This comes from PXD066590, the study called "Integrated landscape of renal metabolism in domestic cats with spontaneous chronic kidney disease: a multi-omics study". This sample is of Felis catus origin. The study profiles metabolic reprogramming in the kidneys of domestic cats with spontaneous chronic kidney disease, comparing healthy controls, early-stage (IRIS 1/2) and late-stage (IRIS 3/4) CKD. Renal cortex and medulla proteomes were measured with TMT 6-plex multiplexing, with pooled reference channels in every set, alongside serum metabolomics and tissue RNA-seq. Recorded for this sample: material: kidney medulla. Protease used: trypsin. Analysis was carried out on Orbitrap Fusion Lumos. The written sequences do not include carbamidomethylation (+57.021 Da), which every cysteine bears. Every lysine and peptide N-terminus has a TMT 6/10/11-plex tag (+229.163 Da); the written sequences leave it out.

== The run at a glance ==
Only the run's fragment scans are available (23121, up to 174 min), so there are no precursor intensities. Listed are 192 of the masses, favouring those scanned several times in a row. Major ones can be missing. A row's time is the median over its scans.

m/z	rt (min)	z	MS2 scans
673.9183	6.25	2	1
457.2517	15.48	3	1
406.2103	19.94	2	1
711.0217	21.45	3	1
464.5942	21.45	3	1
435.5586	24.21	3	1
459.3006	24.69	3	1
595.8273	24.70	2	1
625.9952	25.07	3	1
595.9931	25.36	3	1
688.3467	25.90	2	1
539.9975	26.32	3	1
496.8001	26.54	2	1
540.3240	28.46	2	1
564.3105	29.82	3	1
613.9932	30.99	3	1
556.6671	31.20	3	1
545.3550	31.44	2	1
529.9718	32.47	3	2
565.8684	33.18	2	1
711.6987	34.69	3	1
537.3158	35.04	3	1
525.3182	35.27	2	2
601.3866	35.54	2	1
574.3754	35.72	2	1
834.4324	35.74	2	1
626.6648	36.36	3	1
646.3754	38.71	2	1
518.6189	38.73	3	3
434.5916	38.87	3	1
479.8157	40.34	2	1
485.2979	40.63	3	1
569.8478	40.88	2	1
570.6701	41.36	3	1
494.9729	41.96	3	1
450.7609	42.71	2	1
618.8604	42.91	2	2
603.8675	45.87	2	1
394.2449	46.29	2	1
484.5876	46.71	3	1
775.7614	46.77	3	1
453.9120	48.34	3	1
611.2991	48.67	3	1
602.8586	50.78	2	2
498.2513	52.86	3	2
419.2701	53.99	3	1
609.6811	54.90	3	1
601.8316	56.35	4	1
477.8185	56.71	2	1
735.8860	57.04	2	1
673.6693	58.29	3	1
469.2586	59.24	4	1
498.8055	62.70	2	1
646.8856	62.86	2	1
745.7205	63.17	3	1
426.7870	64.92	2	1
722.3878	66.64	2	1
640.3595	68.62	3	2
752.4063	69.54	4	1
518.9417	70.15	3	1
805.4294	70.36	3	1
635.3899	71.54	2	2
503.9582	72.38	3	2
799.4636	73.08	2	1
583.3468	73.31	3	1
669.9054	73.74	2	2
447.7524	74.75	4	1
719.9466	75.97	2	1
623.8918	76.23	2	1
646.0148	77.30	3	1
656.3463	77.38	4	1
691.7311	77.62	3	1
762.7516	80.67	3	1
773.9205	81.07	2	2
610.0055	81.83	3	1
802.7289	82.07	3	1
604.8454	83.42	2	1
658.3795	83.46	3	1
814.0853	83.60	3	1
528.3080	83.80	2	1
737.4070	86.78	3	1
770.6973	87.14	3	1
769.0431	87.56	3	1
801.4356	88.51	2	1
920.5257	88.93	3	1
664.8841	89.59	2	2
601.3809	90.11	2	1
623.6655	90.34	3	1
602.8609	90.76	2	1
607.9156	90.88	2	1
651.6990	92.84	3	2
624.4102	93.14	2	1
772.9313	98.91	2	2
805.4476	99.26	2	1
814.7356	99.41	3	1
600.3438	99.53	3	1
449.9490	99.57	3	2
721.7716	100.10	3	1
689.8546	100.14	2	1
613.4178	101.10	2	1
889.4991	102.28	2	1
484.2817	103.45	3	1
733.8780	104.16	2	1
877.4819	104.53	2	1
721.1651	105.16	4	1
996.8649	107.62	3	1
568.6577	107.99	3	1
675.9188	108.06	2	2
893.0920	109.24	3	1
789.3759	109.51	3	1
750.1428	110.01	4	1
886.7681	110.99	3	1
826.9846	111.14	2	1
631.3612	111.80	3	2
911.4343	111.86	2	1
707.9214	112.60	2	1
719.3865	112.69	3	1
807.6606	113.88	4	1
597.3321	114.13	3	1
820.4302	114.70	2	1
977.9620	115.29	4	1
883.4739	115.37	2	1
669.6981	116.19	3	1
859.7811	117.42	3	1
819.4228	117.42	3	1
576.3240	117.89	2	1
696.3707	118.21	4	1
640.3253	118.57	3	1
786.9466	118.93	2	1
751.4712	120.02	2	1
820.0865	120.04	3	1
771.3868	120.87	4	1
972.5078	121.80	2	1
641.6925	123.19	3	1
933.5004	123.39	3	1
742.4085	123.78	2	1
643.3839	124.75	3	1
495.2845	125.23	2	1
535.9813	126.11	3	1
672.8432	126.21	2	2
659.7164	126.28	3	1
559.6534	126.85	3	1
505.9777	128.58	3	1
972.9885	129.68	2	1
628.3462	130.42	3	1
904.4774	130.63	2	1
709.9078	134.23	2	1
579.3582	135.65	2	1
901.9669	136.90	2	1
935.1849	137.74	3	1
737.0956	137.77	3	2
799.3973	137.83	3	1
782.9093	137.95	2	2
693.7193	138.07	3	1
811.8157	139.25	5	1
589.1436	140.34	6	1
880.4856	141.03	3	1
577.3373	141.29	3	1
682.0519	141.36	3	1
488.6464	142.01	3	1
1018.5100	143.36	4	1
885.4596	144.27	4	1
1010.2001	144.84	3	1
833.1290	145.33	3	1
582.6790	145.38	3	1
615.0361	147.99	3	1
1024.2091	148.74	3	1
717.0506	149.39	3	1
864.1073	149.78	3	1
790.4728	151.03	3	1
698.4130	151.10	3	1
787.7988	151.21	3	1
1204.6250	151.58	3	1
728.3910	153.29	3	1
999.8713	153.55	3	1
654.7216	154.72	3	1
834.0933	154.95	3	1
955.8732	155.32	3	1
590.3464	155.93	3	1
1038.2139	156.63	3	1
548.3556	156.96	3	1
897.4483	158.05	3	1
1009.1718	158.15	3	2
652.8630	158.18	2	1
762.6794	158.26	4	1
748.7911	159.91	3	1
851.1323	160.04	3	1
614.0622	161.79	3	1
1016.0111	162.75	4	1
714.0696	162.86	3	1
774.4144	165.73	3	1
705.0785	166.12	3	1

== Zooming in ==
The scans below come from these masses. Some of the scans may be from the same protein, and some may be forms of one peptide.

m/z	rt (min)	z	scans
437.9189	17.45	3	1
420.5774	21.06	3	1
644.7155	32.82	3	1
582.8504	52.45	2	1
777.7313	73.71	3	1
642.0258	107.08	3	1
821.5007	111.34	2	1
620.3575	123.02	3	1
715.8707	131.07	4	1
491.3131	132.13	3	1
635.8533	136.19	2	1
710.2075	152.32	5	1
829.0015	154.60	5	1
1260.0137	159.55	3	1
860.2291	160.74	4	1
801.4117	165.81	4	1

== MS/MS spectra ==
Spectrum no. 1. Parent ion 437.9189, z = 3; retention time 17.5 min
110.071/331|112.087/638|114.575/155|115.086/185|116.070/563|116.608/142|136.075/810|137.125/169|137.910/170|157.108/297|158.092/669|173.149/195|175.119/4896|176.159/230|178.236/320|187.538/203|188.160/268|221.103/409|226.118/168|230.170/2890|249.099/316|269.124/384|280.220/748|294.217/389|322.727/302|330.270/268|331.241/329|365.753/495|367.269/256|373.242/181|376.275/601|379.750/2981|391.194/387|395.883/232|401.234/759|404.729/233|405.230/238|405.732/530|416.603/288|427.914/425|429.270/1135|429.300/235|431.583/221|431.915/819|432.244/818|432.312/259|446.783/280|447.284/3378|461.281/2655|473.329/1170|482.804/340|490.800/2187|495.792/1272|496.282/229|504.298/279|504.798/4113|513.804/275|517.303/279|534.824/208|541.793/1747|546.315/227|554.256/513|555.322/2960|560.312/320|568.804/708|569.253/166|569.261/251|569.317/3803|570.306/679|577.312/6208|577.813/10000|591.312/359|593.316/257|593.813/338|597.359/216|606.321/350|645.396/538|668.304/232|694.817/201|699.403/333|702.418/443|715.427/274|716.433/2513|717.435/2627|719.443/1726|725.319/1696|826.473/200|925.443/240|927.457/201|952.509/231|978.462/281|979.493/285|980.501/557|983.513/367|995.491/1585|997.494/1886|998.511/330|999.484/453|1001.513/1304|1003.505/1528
Peak annotations: 175.119 -> y(1) +R, 391.194 -> y(3) +SE, 554.256 -> y(4) +Y, 668.304 -> y(5) +N, 725.319 -> y(6) +G, 294.217 -> b(1)²⁺ +K, 322.727 -> b(2)²⁺ +G, 379.750 -> b(3)²⁺ +N, 461.281 -> b(4)²⁺ +Y, 504.798 -> b(5)²⁺ +S, 569.317 -> b(6)²⁺ +E, 157.108 -> y(1)-H2O, 158.092 -> y(1)-NH3, 495.792 -> b(5)-H2O²⁺, 496.282 -> b(5)-NH3²⁺, 560.312 -> b(6)-H2O²⁺, 431.915 -> precursor-H2O³⁺, 432.244 -> precursor-NH3³⁺, 112.087 -> imm(R-NH3), 136.075 -> imm(Y), 230.170 -> intact tag
Leading candidate: KGNYSER
Chance of being right: 99%

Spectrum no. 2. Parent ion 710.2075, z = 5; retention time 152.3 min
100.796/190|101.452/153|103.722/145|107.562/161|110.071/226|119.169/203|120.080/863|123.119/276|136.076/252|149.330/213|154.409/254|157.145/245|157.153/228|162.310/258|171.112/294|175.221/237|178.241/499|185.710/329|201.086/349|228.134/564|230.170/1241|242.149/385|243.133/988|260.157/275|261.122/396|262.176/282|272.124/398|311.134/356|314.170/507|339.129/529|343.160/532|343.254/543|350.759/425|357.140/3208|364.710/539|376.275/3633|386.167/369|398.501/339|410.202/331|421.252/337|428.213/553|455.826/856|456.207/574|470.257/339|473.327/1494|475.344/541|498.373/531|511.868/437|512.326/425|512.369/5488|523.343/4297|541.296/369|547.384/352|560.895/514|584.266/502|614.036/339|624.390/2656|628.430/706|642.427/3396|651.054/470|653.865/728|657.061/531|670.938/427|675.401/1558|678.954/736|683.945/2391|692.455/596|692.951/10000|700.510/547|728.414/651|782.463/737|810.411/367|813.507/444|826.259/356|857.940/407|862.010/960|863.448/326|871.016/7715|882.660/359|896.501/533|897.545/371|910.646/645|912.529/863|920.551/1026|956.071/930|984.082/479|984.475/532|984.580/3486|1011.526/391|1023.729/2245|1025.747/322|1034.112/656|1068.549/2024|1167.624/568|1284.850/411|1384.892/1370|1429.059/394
Peak annotations: 376.275 -> y(1) +K, 523.343 -> y(2) +F, 262.176 -> y(2)²⁺, 624.390 -> y(3) +T, 782.463 -> y(5) +AS, 896.501 -> y(6) +N, 1011.526 -> y(7) +D, 1068.549 -> y(8) +G, 1167.624 -> y(9) +V, 343.254 -> b(1) +I, 700.510 -> b(2) +K, 350.759 -> b(2)²⁺, 910.646 -> b(4) +PL, 455.826 -> b(4)²⁺, 1023.729 -> b(5) +L, 512.369 -> b(5)²⁺, 560.895 -> b(6)²⁺ +P, 642.427 -> b(7)²⁺ +Y, 1384.892 -> b(8) +T, 692.951 -> b(8)²⁺, 813.507 -> b(11)²⁺ +PGS, 871.016 -> b(12)²⁺ +D, 920.551 -> b(13)²⁺ +V, 956.071 -> b(14)²⁺ +A, 984.580 -> b(15)²⁺ +G, 1034.112 -> b(16)²⁺ +V, 683.945 -> b(8)-H2O²⁺, 862.010 -> b(12)-H2O²⁺, 171.112 -> VA internal, 201.086 -> EA internal, 228.134 -> VAG internal, 243.133 -> IE internal, 261.122 -> PY internal, 272.124 -> VGD internal, 314.170 -> IEA internal, 343.160 -> TPGS internal, 357.140 -> PGSD internal, 386.167 -> VGDN internal, 456.207 -> PGSDV internal, 120.080 -> imm(F), 136.076 -> imm(Y), 230.170 -> intact tag
Leading candidate: IKPLLPYTPGSDVAGVIEAVGDNASTFK
Chance of being right: 99%

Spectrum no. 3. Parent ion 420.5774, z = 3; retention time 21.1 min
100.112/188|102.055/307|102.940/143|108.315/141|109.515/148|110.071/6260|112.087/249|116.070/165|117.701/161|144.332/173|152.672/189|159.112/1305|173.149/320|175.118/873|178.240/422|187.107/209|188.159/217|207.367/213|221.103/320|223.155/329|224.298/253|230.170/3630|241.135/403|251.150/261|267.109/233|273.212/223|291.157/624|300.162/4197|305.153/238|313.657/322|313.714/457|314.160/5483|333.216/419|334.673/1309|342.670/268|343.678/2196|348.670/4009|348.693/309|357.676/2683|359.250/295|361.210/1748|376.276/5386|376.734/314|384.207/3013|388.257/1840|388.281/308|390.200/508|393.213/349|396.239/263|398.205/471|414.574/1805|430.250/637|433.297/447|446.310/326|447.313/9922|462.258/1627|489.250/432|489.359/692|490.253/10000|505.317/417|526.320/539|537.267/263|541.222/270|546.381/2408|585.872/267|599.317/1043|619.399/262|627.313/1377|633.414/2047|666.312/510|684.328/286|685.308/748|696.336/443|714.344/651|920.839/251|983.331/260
Peak annotations: 376.276 -> y(1) +K, 447.313 -> y(2) +A, 546.381 -> y(3) +V, 633.414 -> y(4) +S, 361.210 -> b(1) +M, 490.253 -> b(2) +E, 627.313 -> b(3) +H, 314.160 -> b(3)²⁺, 714.344 -> b(4) +S, 357.676 -> b(4)²⁺, 359.250 -> y(1)-NH3, 376.734 -> y(5)-H2O²⁺, 305.153 -> b(3)-H2O²⁺, 696.336 -> b(4)-H2O, 348.670 -> b(4)-H2O²⁺, 398.205 -> b(5)-H2O²⁺, 333.216 -> a(1), 462.258 -> a(2), 599.317 -> a(3), 414.574 -> precursor-H2O³⁺, 159.112 -> SV-CO internal, 187.107 -> SV internal, 267.109 -> EH internal, 102.055 -> imm(E), 110.071 -> imm(H), 230.170 -> intact tag
Leading candidate: MEHSVAK
Chance of being right: 99%

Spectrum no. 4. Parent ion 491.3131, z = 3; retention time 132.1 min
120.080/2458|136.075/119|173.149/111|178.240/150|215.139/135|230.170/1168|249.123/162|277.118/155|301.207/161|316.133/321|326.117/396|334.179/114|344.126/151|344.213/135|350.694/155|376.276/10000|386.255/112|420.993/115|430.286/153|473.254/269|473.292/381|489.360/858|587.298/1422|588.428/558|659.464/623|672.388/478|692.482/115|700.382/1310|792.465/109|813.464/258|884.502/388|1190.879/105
Peak annotations: 376.276 -> y(1) +K, 489.360 -> y(2) +L, 588.428 -> y(3) +V, 659.464 -> y(4) +A, 301.207 -> b(1) +A, 473.254 -> b(3) +GD, 587.298 -> b(4) +N, 700.382 -> b(5) +I, 813.464 -> b(6) +L, 884.502 -> b(7) +A, 672.388 -> a(5), 230.170 -> intact tag
Leading candidate: AGDNILAVLK
Chance of being right: 99%

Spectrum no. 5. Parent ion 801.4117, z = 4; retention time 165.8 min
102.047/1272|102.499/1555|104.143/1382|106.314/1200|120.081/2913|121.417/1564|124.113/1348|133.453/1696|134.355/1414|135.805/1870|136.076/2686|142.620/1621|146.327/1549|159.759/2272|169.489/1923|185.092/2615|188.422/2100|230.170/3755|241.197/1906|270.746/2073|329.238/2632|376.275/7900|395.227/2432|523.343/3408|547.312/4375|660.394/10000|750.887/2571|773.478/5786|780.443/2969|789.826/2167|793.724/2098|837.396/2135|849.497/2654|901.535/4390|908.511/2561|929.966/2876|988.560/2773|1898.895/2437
Peak annotations: 376.275 -> y(1) +K, 523.343 -> y(2) +F, 780.443 -> y(4) +EQ, 908.511 -> y(5) +Q, 329.238 -> b(1) +V, 547.312 -> b(3) +SM, 660.394 -> b(4) +I, 773.478 -> b(5) +L, 901.535 -> b(6) +Q, 988.560 -> b(7) +S, 185.092 -> SP internal, 120.081 -> imm(F), 230.170 -> intact tag
Leading candidate: VSMILQSPAFCEELESMIQEQFK
Chance of being right: 90%

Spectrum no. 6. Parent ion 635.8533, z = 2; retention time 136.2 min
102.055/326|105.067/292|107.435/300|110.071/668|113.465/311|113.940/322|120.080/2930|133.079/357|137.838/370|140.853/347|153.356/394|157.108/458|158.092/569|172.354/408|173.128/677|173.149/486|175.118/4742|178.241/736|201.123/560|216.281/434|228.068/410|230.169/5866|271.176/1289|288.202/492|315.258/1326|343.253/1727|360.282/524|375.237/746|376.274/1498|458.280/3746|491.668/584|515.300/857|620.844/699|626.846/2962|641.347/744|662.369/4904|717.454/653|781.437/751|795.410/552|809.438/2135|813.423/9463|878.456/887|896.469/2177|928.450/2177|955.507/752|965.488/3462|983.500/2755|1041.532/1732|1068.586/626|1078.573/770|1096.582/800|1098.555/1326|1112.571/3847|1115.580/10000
Peak annotations: 175.118 -> y(1) +R, 288.202 -> y(2) +I, 375.237 -> y(3) +S, 813.423 -> y(7), 928.450 -> y(8) +D, 343.253 -> b(1) +L, 458.280 -> b(2) +D, 515.300 -> b(3) +G, 662.369 -> b(4) +F, 809.438 -> b(5) +F, 896.469 -> b(6) +S, 983.500 -> b(7) +S, 1096.582 -> b(8) +I, 157.108 -> y(1)-H2O, 158.092 -> y(1)-NH3, 271.176 -> y(2)-NH3, 795.410 -> y(7)-H2O, 878.456 -> b(6)-H2O, 965.488 -> b(7)-H2O, 1078.573 -> b(8)-H2O, 315.258 -> a(1), 781.437 -> a(5), 955.507 -> a(7), 1068.586 -> a(8), 626.846 -> precursor-H2O²⁺, 173.128 -> SI-CO internal, 201.123 -> SI internal, 120.080 -> imm(F), 230.169 -> intact tag
Leading candidate: LDGFFSSIR
Chance of being right: 99%

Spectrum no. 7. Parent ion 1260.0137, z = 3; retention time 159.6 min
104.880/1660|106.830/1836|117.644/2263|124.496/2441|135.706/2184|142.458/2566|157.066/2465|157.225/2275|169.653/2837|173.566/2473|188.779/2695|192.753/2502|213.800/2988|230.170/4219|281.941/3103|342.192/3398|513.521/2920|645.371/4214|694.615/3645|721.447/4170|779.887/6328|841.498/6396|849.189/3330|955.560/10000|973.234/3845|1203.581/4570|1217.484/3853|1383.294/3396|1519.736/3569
Peak annotations: 721.447 -> y(4), 955.560 -> y(6) +PH, 645.371 -> b(4), 841.498 -> b(6) +PV, 1203.581 -> b(9) +SDC, 230.170 -> intact tag
Leading candidate: TNLSPVSDCVQQVVELLQEQNIVPHTIMK
Chance of being right: 60%

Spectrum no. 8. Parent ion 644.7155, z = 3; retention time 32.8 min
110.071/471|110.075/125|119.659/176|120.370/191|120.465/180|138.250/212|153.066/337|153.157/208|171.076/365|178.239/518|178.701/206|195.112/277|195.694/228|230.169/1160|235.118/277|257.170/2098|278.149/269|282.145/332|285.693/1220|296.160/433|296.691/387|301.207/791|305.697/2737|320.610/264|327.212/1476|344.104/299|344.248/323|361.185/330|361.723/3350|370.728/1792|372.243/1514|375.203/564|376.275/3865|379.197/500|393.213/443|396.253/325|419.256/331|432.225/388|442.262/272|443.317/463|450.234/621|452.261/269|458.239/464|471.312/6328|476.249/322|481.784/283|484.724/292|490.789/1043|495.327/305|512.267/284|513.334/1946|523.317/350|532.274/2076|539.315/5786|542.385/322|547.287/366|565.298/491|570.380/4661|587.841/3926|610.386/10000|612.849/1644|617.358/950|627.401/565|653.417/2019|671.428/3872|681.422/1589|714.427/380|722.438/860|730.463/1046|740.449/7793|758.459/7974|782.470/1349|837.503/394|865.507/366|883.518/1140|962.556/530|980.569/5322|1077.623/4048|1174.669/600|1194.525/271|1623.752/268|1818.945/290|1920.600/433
Peak annotations: 376.275 -> y(1) +K, 513.334 -> y(2) +H, 257.170 -> y(2)²⁺, 610.386 -> y(3) +P, 305.697 -> y(3)²⁺, 681.422 -> y(4) +A, 782.470 -> y(5) +T, 883.518 -> y(6) +T, 442.262 -> y(6)²⁺, 980.569 -> y(7) +P, 490.789 -> y(7)²⁺, 1077.623 -> y(8) +P, 539.315 -> y(8)²⁺, 1174.669 -> y(9) +P, 587.841 -> y(9)²⁺, 301.207 -> b(1) +A, 372.243 -> b(2) +A, 471.312 -> b(3) +V, 570.380 -> b(4) +V, 671.428 -> b(5) +T, 758.459 -> b(6) +S, 865.507 -> y(6)-H2O, 962.556 -> y(7)-H2O, 481.784 -> y(7)-H2O²⁺, 653.417 -> b(5)-H2O, 740.449 -> b(6)-H2O, 837.503 -> b(7)-H2O, 344.248 -> a(2), 443.317 -> a(3), 542.385 -> a(4), 730.463 -> a(6), 195.112 -> PP internal, 235.118 -> PH internal, 278.149 -> PPT-H2O internal, 282.145 -> SPP internal, 296.160 -> PPT internal, 379.197 -> SPPP internal, 393.213 -> PPPT internal, 565.298 -> PPPTTA internal, 110.071 -> imm(H), 230.169 -> intact tag
Leading candidate: AAVVTSPPPTTAPHK
Chance of being right: 99%

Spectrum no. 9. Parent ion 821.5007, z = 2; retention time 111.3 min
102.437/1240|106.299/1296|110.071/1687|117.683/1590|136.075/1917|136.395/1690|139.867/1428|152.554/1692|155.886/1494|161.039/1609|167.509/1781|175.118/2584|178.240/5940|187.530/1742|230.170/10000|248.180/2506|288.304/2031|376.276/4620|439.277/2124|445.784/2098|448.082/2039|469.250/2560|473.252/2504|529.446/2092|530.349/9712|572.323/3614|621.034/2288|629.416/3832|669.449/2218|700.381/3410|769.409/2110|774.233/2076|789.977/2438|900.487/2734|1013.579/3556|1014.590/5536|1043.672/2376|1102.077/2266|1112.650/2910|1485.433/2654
Peak annotations: 376.276 -> y(1) +K, 530.349 -> y(3) +PG, 629.416 -> y(4) +V, 473.252 -> b(2) +QD, 572.323 -> b(3) +V, 700.381 -> b(4) +Q, 900.487 -> b(6) +SL, 1013.579 -> b(7) +L, 1112.650 -> b(8) +V, 769.409 -> b(5)-H2O, 230.170 -> intact tag
Leading candidate: QDVQSLLVPGK
Chance of being right: 99%

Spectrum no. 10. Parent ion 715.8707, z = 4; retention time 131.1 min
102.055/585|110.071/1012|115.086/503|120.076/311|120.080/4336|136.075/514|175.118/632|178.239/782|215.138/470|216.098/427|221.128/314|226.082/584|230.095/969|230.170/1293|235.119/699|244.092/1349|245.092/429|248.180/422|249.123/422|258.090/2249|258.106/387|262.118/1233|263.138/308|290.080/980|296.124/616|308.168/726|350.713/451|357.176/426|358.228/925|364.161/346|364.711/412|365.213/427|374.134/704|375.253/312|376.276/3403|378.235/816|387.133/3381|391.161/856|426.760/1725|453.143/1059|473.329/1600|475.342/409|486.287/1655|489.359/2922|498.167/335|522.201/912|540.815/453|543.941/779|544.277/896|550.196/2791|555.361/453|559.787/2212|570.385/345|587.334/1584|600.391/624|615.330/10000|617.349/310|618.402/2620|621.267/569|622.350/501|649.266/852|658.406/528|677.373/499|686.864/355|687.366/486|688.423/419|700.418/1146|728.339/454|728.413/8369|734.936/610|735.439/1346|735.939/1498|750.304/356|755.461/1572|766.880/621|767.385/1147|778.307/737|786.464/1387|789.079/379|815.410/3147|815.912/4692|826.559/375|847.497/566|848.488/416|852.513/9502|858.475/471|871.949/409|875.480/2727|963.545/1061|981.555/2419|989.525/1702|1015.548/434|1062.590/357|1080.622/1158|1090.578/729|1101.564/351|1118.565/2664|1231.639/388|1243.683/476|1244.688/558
Peak annotations: 376.276 -> y(1) +K, 489.359 -> y(2) +L, 618.402 -> y(3) +E, 755.461 -> y(4) +H, 378.235 -> y(4)²⁺, 852.513 -> y(5) +P, 426.760 -> y(5)²⁺, 981.555 -> y(6) +E, 1080.622 -> y(7) +V, 540.815 -> y(7)²⁺, 1243.683 -> y(8) +Y, 622.350 -> y(8)²⁺, 686.864 -> y(9)²⁺ +E, 766.880 -> y(10)²⁺ +C, 815.410 -> y(11)²⁺ +P, 543.941 -> y(11)³⁺, 871.949 -> y(12)²⁺ +L, 358.228 -> b(2) +GA, 486.287 -> b(3) +Q, 615.330 -> b(4) +E, 728.413 -> b(5) +I, 875.480 -> b(6) +F, 989.525 -> b(7) +N, 1118.565 -> b(8) +E, 1231.639 -> b(9) +L, 600.391 -> y(3)-H2O, 963.545 -> y(6)-H2O, 587.334 -> a(4), 700.418 -> a(5), 1090.578 -> a(8), 216.098 -> NE-CO internal, 226.082 -> NE-H2O internal, 230.095 -> PC-CO internal, 235.119 -> PH internal, 244.092 -> NE internal, 258.090 -> PC internal, 258.106 -> QE internal, 262.118 -> FN internal, 263.138 -> YV internal, 290.080 -> CE internal, 357.176 -> NEL internal, 364.161 -> EPH internal, 387.133 -> PCE internal, 391.161 -> FNE internal, 453.143 -> CEY internal, 550.196 -> PCEY internal, 649.266 -> PCEYV internal, 778.307 -> PCEYVE internal, 102.055 -> imm(E), 110.071 -> imm(H), 120.080 -> imm(F), 136.075 -> imm(Y), 230.170 -> intact tag, 544.277 -> y(11)³⁺ 13C, 687.366 -> y(9)²⁺ 13C, 767.385 -> y(10)²⁺ 13C, 815.912 -> y(11)²⁺ 13C, 1244.688 -> y(8) 13C
Leading candidate: GAQEIFNELPCEYVEPHELK
Chance of being right: 99%

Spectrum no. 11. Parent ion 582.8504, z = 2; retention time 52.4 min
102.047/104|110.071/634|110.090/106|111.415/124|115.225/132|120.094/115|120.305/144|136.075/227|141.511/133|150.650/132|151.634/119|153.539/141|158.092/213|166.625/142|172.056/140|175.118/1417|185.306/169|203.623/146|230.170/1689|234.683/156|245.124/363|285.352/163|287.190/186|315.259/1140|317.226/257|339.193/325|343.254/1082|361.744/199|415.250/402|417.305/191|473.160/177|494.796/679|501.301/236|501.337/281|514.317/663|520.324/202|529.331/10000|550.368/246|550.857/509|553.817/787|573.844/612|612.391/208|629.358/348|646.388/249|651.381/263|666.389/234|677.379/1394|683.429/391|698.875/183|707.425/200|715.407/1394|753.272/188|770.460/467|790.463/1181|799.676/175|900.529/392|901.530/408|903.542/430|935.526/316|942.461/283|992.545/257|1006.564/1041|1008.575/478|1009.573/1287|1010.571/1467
Peak annotations: 175.118 -> y(1) +R, 651.381 -> y(5), 287.190 -> b(1) +G, 415.250 -> b(2) +Q, 514.317 -> b(3) +V, 677.379 -> b(4) +Y, 790.463 -> b(5) +I, 903.542 -> b(6) +L, 158.092 -> y(1)-NH3, 245.124 -> y(2)-NH3, 573.844 -> precursor-H2O²⁺, 136.075 -> imm(Y), 230.170 -> intact tag
Leading candidate: GQVYILSR
Chance of being right: 99%

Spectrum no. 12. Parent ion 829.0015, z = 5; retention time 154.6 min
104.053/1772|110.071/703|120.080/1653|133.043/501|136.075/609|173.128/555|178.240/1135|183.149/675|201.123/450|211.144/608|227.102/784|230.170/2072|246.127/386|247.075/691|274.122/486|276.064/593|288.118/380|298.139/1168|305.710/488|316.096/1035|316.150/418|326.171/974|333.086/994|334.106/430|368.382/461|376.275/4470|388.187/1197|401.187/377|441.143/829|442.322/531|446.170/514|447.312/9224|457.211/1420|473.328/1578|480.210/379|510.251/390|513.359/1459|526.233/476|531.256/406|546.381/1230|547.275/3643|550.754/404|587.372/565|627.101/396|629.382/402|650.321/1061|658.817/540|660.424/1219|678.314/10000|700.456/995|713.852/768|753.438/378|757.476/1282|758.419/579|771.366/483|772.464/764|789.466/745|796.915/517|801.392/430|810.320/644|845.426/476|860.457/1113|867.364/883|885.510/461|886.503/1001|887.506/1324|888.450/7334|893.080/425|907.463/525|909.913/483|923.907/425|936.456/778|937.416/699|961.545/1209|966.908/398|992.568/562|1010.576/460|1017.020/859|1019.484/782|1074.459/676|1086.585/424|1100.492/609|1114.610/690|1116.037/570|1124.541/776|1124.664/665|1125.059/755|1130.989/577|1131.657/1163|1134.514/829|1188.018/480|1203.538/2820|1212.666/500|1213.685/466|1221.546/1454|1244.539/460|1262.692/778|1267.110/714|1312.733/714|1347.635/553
Peak annotations: no ion series assigned
Leading candidate: none found

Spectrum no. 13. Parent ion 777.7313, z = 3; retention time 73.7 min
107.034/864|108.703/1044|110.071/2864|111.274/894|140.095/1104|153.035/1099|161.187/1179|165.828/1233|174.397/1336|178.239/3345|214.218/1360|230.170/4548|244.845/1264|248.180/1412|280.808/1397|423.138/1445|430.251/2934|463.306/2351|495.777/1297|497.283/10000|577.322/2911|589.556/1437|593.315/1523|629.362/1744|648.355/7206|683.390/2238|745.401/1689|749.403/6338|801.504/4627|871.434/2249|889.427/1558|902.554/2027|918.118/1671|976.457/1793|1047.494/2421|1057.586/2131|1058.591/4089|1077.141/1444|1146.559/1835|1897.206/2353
Peak annotations: 463.306 -> y(2) +SK, 801.504 -> y(5) +PQL, 593.315 -> y(8)²⁺ +HSC, 430.251 -> b(2) +AE, 889.427 -> b(6), 976.457 -> b(7) +S, 1047.494 -> b(8) +A, 1146.559 -> b(9) +V, 110.071 -> imm(H), 230.170 -> intact tag
Leading candidate: AEASWDSAVHSCPQLSK
Chance of being right: 90%

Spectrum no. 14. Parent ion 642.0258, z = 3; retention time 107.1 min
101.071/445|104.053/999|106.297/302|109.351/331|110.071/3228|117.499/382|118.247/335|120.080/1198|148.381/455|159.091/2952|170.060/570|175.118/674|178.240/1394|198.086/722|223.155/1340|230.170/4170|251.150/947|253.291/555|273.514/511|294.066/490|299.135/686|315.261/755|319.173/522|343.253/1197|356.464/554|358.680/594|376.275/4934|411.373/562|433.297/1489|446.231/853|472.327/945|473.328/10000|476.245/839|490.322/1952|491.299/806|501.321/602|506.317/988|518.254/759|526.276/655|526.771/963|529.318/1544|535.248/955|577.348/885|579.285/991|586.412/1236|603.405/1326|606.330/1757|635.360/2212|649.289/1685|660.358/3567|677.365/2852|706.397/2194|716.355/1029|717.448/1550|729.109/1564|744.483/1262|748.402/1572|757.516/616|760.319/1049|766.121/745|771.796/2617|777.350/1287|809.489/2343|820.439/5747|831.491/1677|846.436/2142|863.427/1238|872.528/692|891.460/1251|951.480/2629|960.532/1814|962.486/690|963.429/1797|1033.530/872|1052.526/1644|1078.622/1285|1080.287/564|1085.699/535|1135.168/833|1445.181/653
Peak annotations: 376.275 -> y(1) +K, 473.328 -> y(2) +P, 586.412 -> y(3) +L, 744.483 -> y(5) +SA, 506.317 -> b(2) +YL, 635.360 -> b(3) +E, 706.397 -> b(4) +A, 820.439 -> b(5) +N, 951.480 -> b(6) +M, 1052.526 -> b(7) +T, 101.071 -> imm(Q), 104.053 -> imm(M), 230.170 -> intact tag
Leading candidate: YLEANMTQSALPK
Chance of being right: 99%

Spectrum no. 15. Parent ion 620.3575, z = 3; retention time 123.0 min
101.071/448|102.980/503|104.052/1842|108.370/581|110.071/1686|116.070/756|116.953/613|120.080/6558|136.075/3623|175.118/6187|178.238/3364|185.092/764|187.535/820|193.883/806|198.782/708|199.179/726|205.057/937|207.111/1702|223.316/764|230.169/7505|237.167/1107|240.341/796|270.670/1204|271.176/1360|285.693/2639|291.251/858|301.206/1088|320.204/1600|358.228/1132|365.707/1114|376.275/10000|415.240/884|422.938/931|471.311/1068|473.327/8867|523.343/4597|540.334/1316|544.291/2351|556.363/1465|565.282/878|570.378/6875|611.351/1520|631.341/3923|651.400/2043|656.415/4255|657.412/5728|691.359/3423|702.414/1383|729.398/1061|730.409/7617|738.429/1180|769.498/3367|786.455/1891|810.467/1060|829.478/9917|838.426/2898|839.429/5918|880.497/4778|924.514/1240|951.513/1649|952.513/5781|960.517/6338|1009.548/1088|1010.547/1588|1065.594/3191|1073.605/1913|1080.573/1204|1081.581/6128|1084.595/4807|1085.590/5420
Peak annotations: 376.275 -> y(1) +K, 473.327 -> y(2) +P, 237.167 -> y(2)²⁺, 570.378 -> y(3) +P, 285.693 -> y(3)²⁺, 657.412 -> y(4) +S, 786.455 -> y(5) +E, 358.228 -> b(1) +Q, 471.311 -> b(2) +I, 631.341 -> b(3) +C, 730.409 -> b(4) +V, 829.478 -> b(5) +V, 960.517 -> b(6) +M, 1073.605 -> b(7) +L, 320.204 -> y(4)-H2O²⁺, 702.414 -> a(4), 101.071 -> imm(Q), 104.052 -> imm(M), 230.169 -> intact tag
Leading candidate: QICVVMLESPPK
Chance of being right: 99%
Further peaks fit a co-eluting peptide: AENFFILR [z=2] - 175.118 -> y(1), 544.291 -> b(3), 691.359 -> b(4), 838.426 -> b(5), 951.513 -> b(6)

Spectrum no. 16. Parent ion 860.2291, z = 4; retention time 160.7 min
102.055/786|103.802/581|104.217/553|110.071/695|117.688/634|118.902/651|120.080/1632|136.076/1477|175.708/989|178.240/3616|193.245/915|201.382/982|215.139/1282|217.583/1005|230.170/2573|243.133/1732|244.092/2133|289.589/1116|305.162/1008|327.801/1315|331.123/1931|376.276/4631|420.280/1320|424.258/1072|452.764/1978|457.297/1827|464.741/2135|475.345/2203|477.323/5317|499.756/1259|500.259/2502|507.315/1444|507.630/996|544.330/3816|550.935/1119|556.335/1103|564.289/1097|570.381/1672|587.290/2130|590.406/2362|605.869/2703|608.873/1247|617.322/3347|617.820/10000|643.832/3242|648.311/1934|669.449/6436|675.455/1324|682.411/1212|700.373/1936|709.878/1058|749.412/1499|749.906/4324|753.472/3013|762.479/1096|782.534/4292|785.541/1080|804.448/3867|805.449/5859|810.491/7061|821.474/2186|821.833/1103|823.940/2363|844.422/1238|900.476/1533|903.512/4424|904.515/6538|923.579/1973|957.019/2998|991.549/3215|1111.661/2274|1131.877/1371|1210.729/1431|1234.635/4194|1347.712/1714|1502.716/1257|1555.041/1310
Peak annotations: 376.276 -> y(1) +K, 475.345 -> y(2) +V, 675.455 -> y(4) +SL, 762.479 -> y(5) +S, 587.290 -> b(8)²⁺, 643.832 -> b(9)²⁺ +L, 700.373 -> b(10)²⁺ +I, 749.906 -> b(11)²⁺ +V, 900.476 -> b(14)²⁺ +PFG, 957.019 -> b(15)²⁺ +L, 102.055 -> imm(E), 110.071 -> imm(H), 120.080 -> imm(F), 136.076 -> imm(Y), 230.170 -> intact tag
Leading candidate: VSSEQEHFLIVPFGLLYSEVTASSLVK
Chance of being right: 90%

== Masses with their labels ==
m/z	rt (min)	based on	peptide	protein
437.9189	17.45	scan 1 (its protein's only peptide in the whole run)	KGNYSER	H2AW (rests on one peptide)
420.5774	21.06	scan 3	MEHSVAK	HSD11B1
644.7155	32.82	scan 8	AAVVTSPPPTTAPHK	ADD1
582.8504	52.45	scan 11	GQVYILSR	ASS1
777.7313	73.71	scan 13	AEASWDSAVHSCPQLSK	KIF13B
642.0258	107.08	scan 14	YLEANMTQSALPK	OLA1
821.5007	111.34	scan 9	QDVQSLLVPGK	AASS
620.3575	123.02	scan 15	QICVVMLESPPK	PCBP2
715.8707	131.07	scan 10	GAQEIFNELPCEYVEPHELK	AASS
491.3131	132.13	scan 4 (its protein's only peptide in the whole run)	AGDNILAVLK	ERMP1 (rests on one peptide)
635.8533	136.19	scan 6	LDGFFSSIR	HSD11B1
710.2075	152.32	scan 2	IKPLLPYTPGSDVAGVIEAVGDNASTFK	CRYZ
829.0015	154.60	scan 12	unknown	-
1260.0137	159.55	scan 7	TNLSPVSDCVQQVVELLQEQNIVPHTIMK (uncertain)	PAPSS2, if the peptide is right
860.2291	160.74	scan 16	VSSEQEHFLIVPFGLLYSEVTASSLVK	ADD1
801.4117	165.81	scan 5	VSMILQSPAFCEELESMIQEQFK	ADD1

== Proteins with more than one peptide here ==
- Scans 3 and 6: 2 peptides of 11-beta-hydroxysteroid dehydrogenase 1 (HSD11B1, A0ABI7W8E6). These scans cover residues 190-205 of its 292 residues.
- Scans 5, 8 and 16: 3 peptides of Class II aldolase/adducin N-terminal domain-containing protein (ADD1, A0ABI7ZW12). These scans cover residues 7-21, 58-80 and 173-199 of its 739 residues.
- Scans 9 and 10: 2 peptides of Saccharopine dehydrogenase (NAD(+), L-glutamate-forming) (AASS, A0ABI7W0N0). These scans cover residues 303-322 and 396-406 of its 999 residues.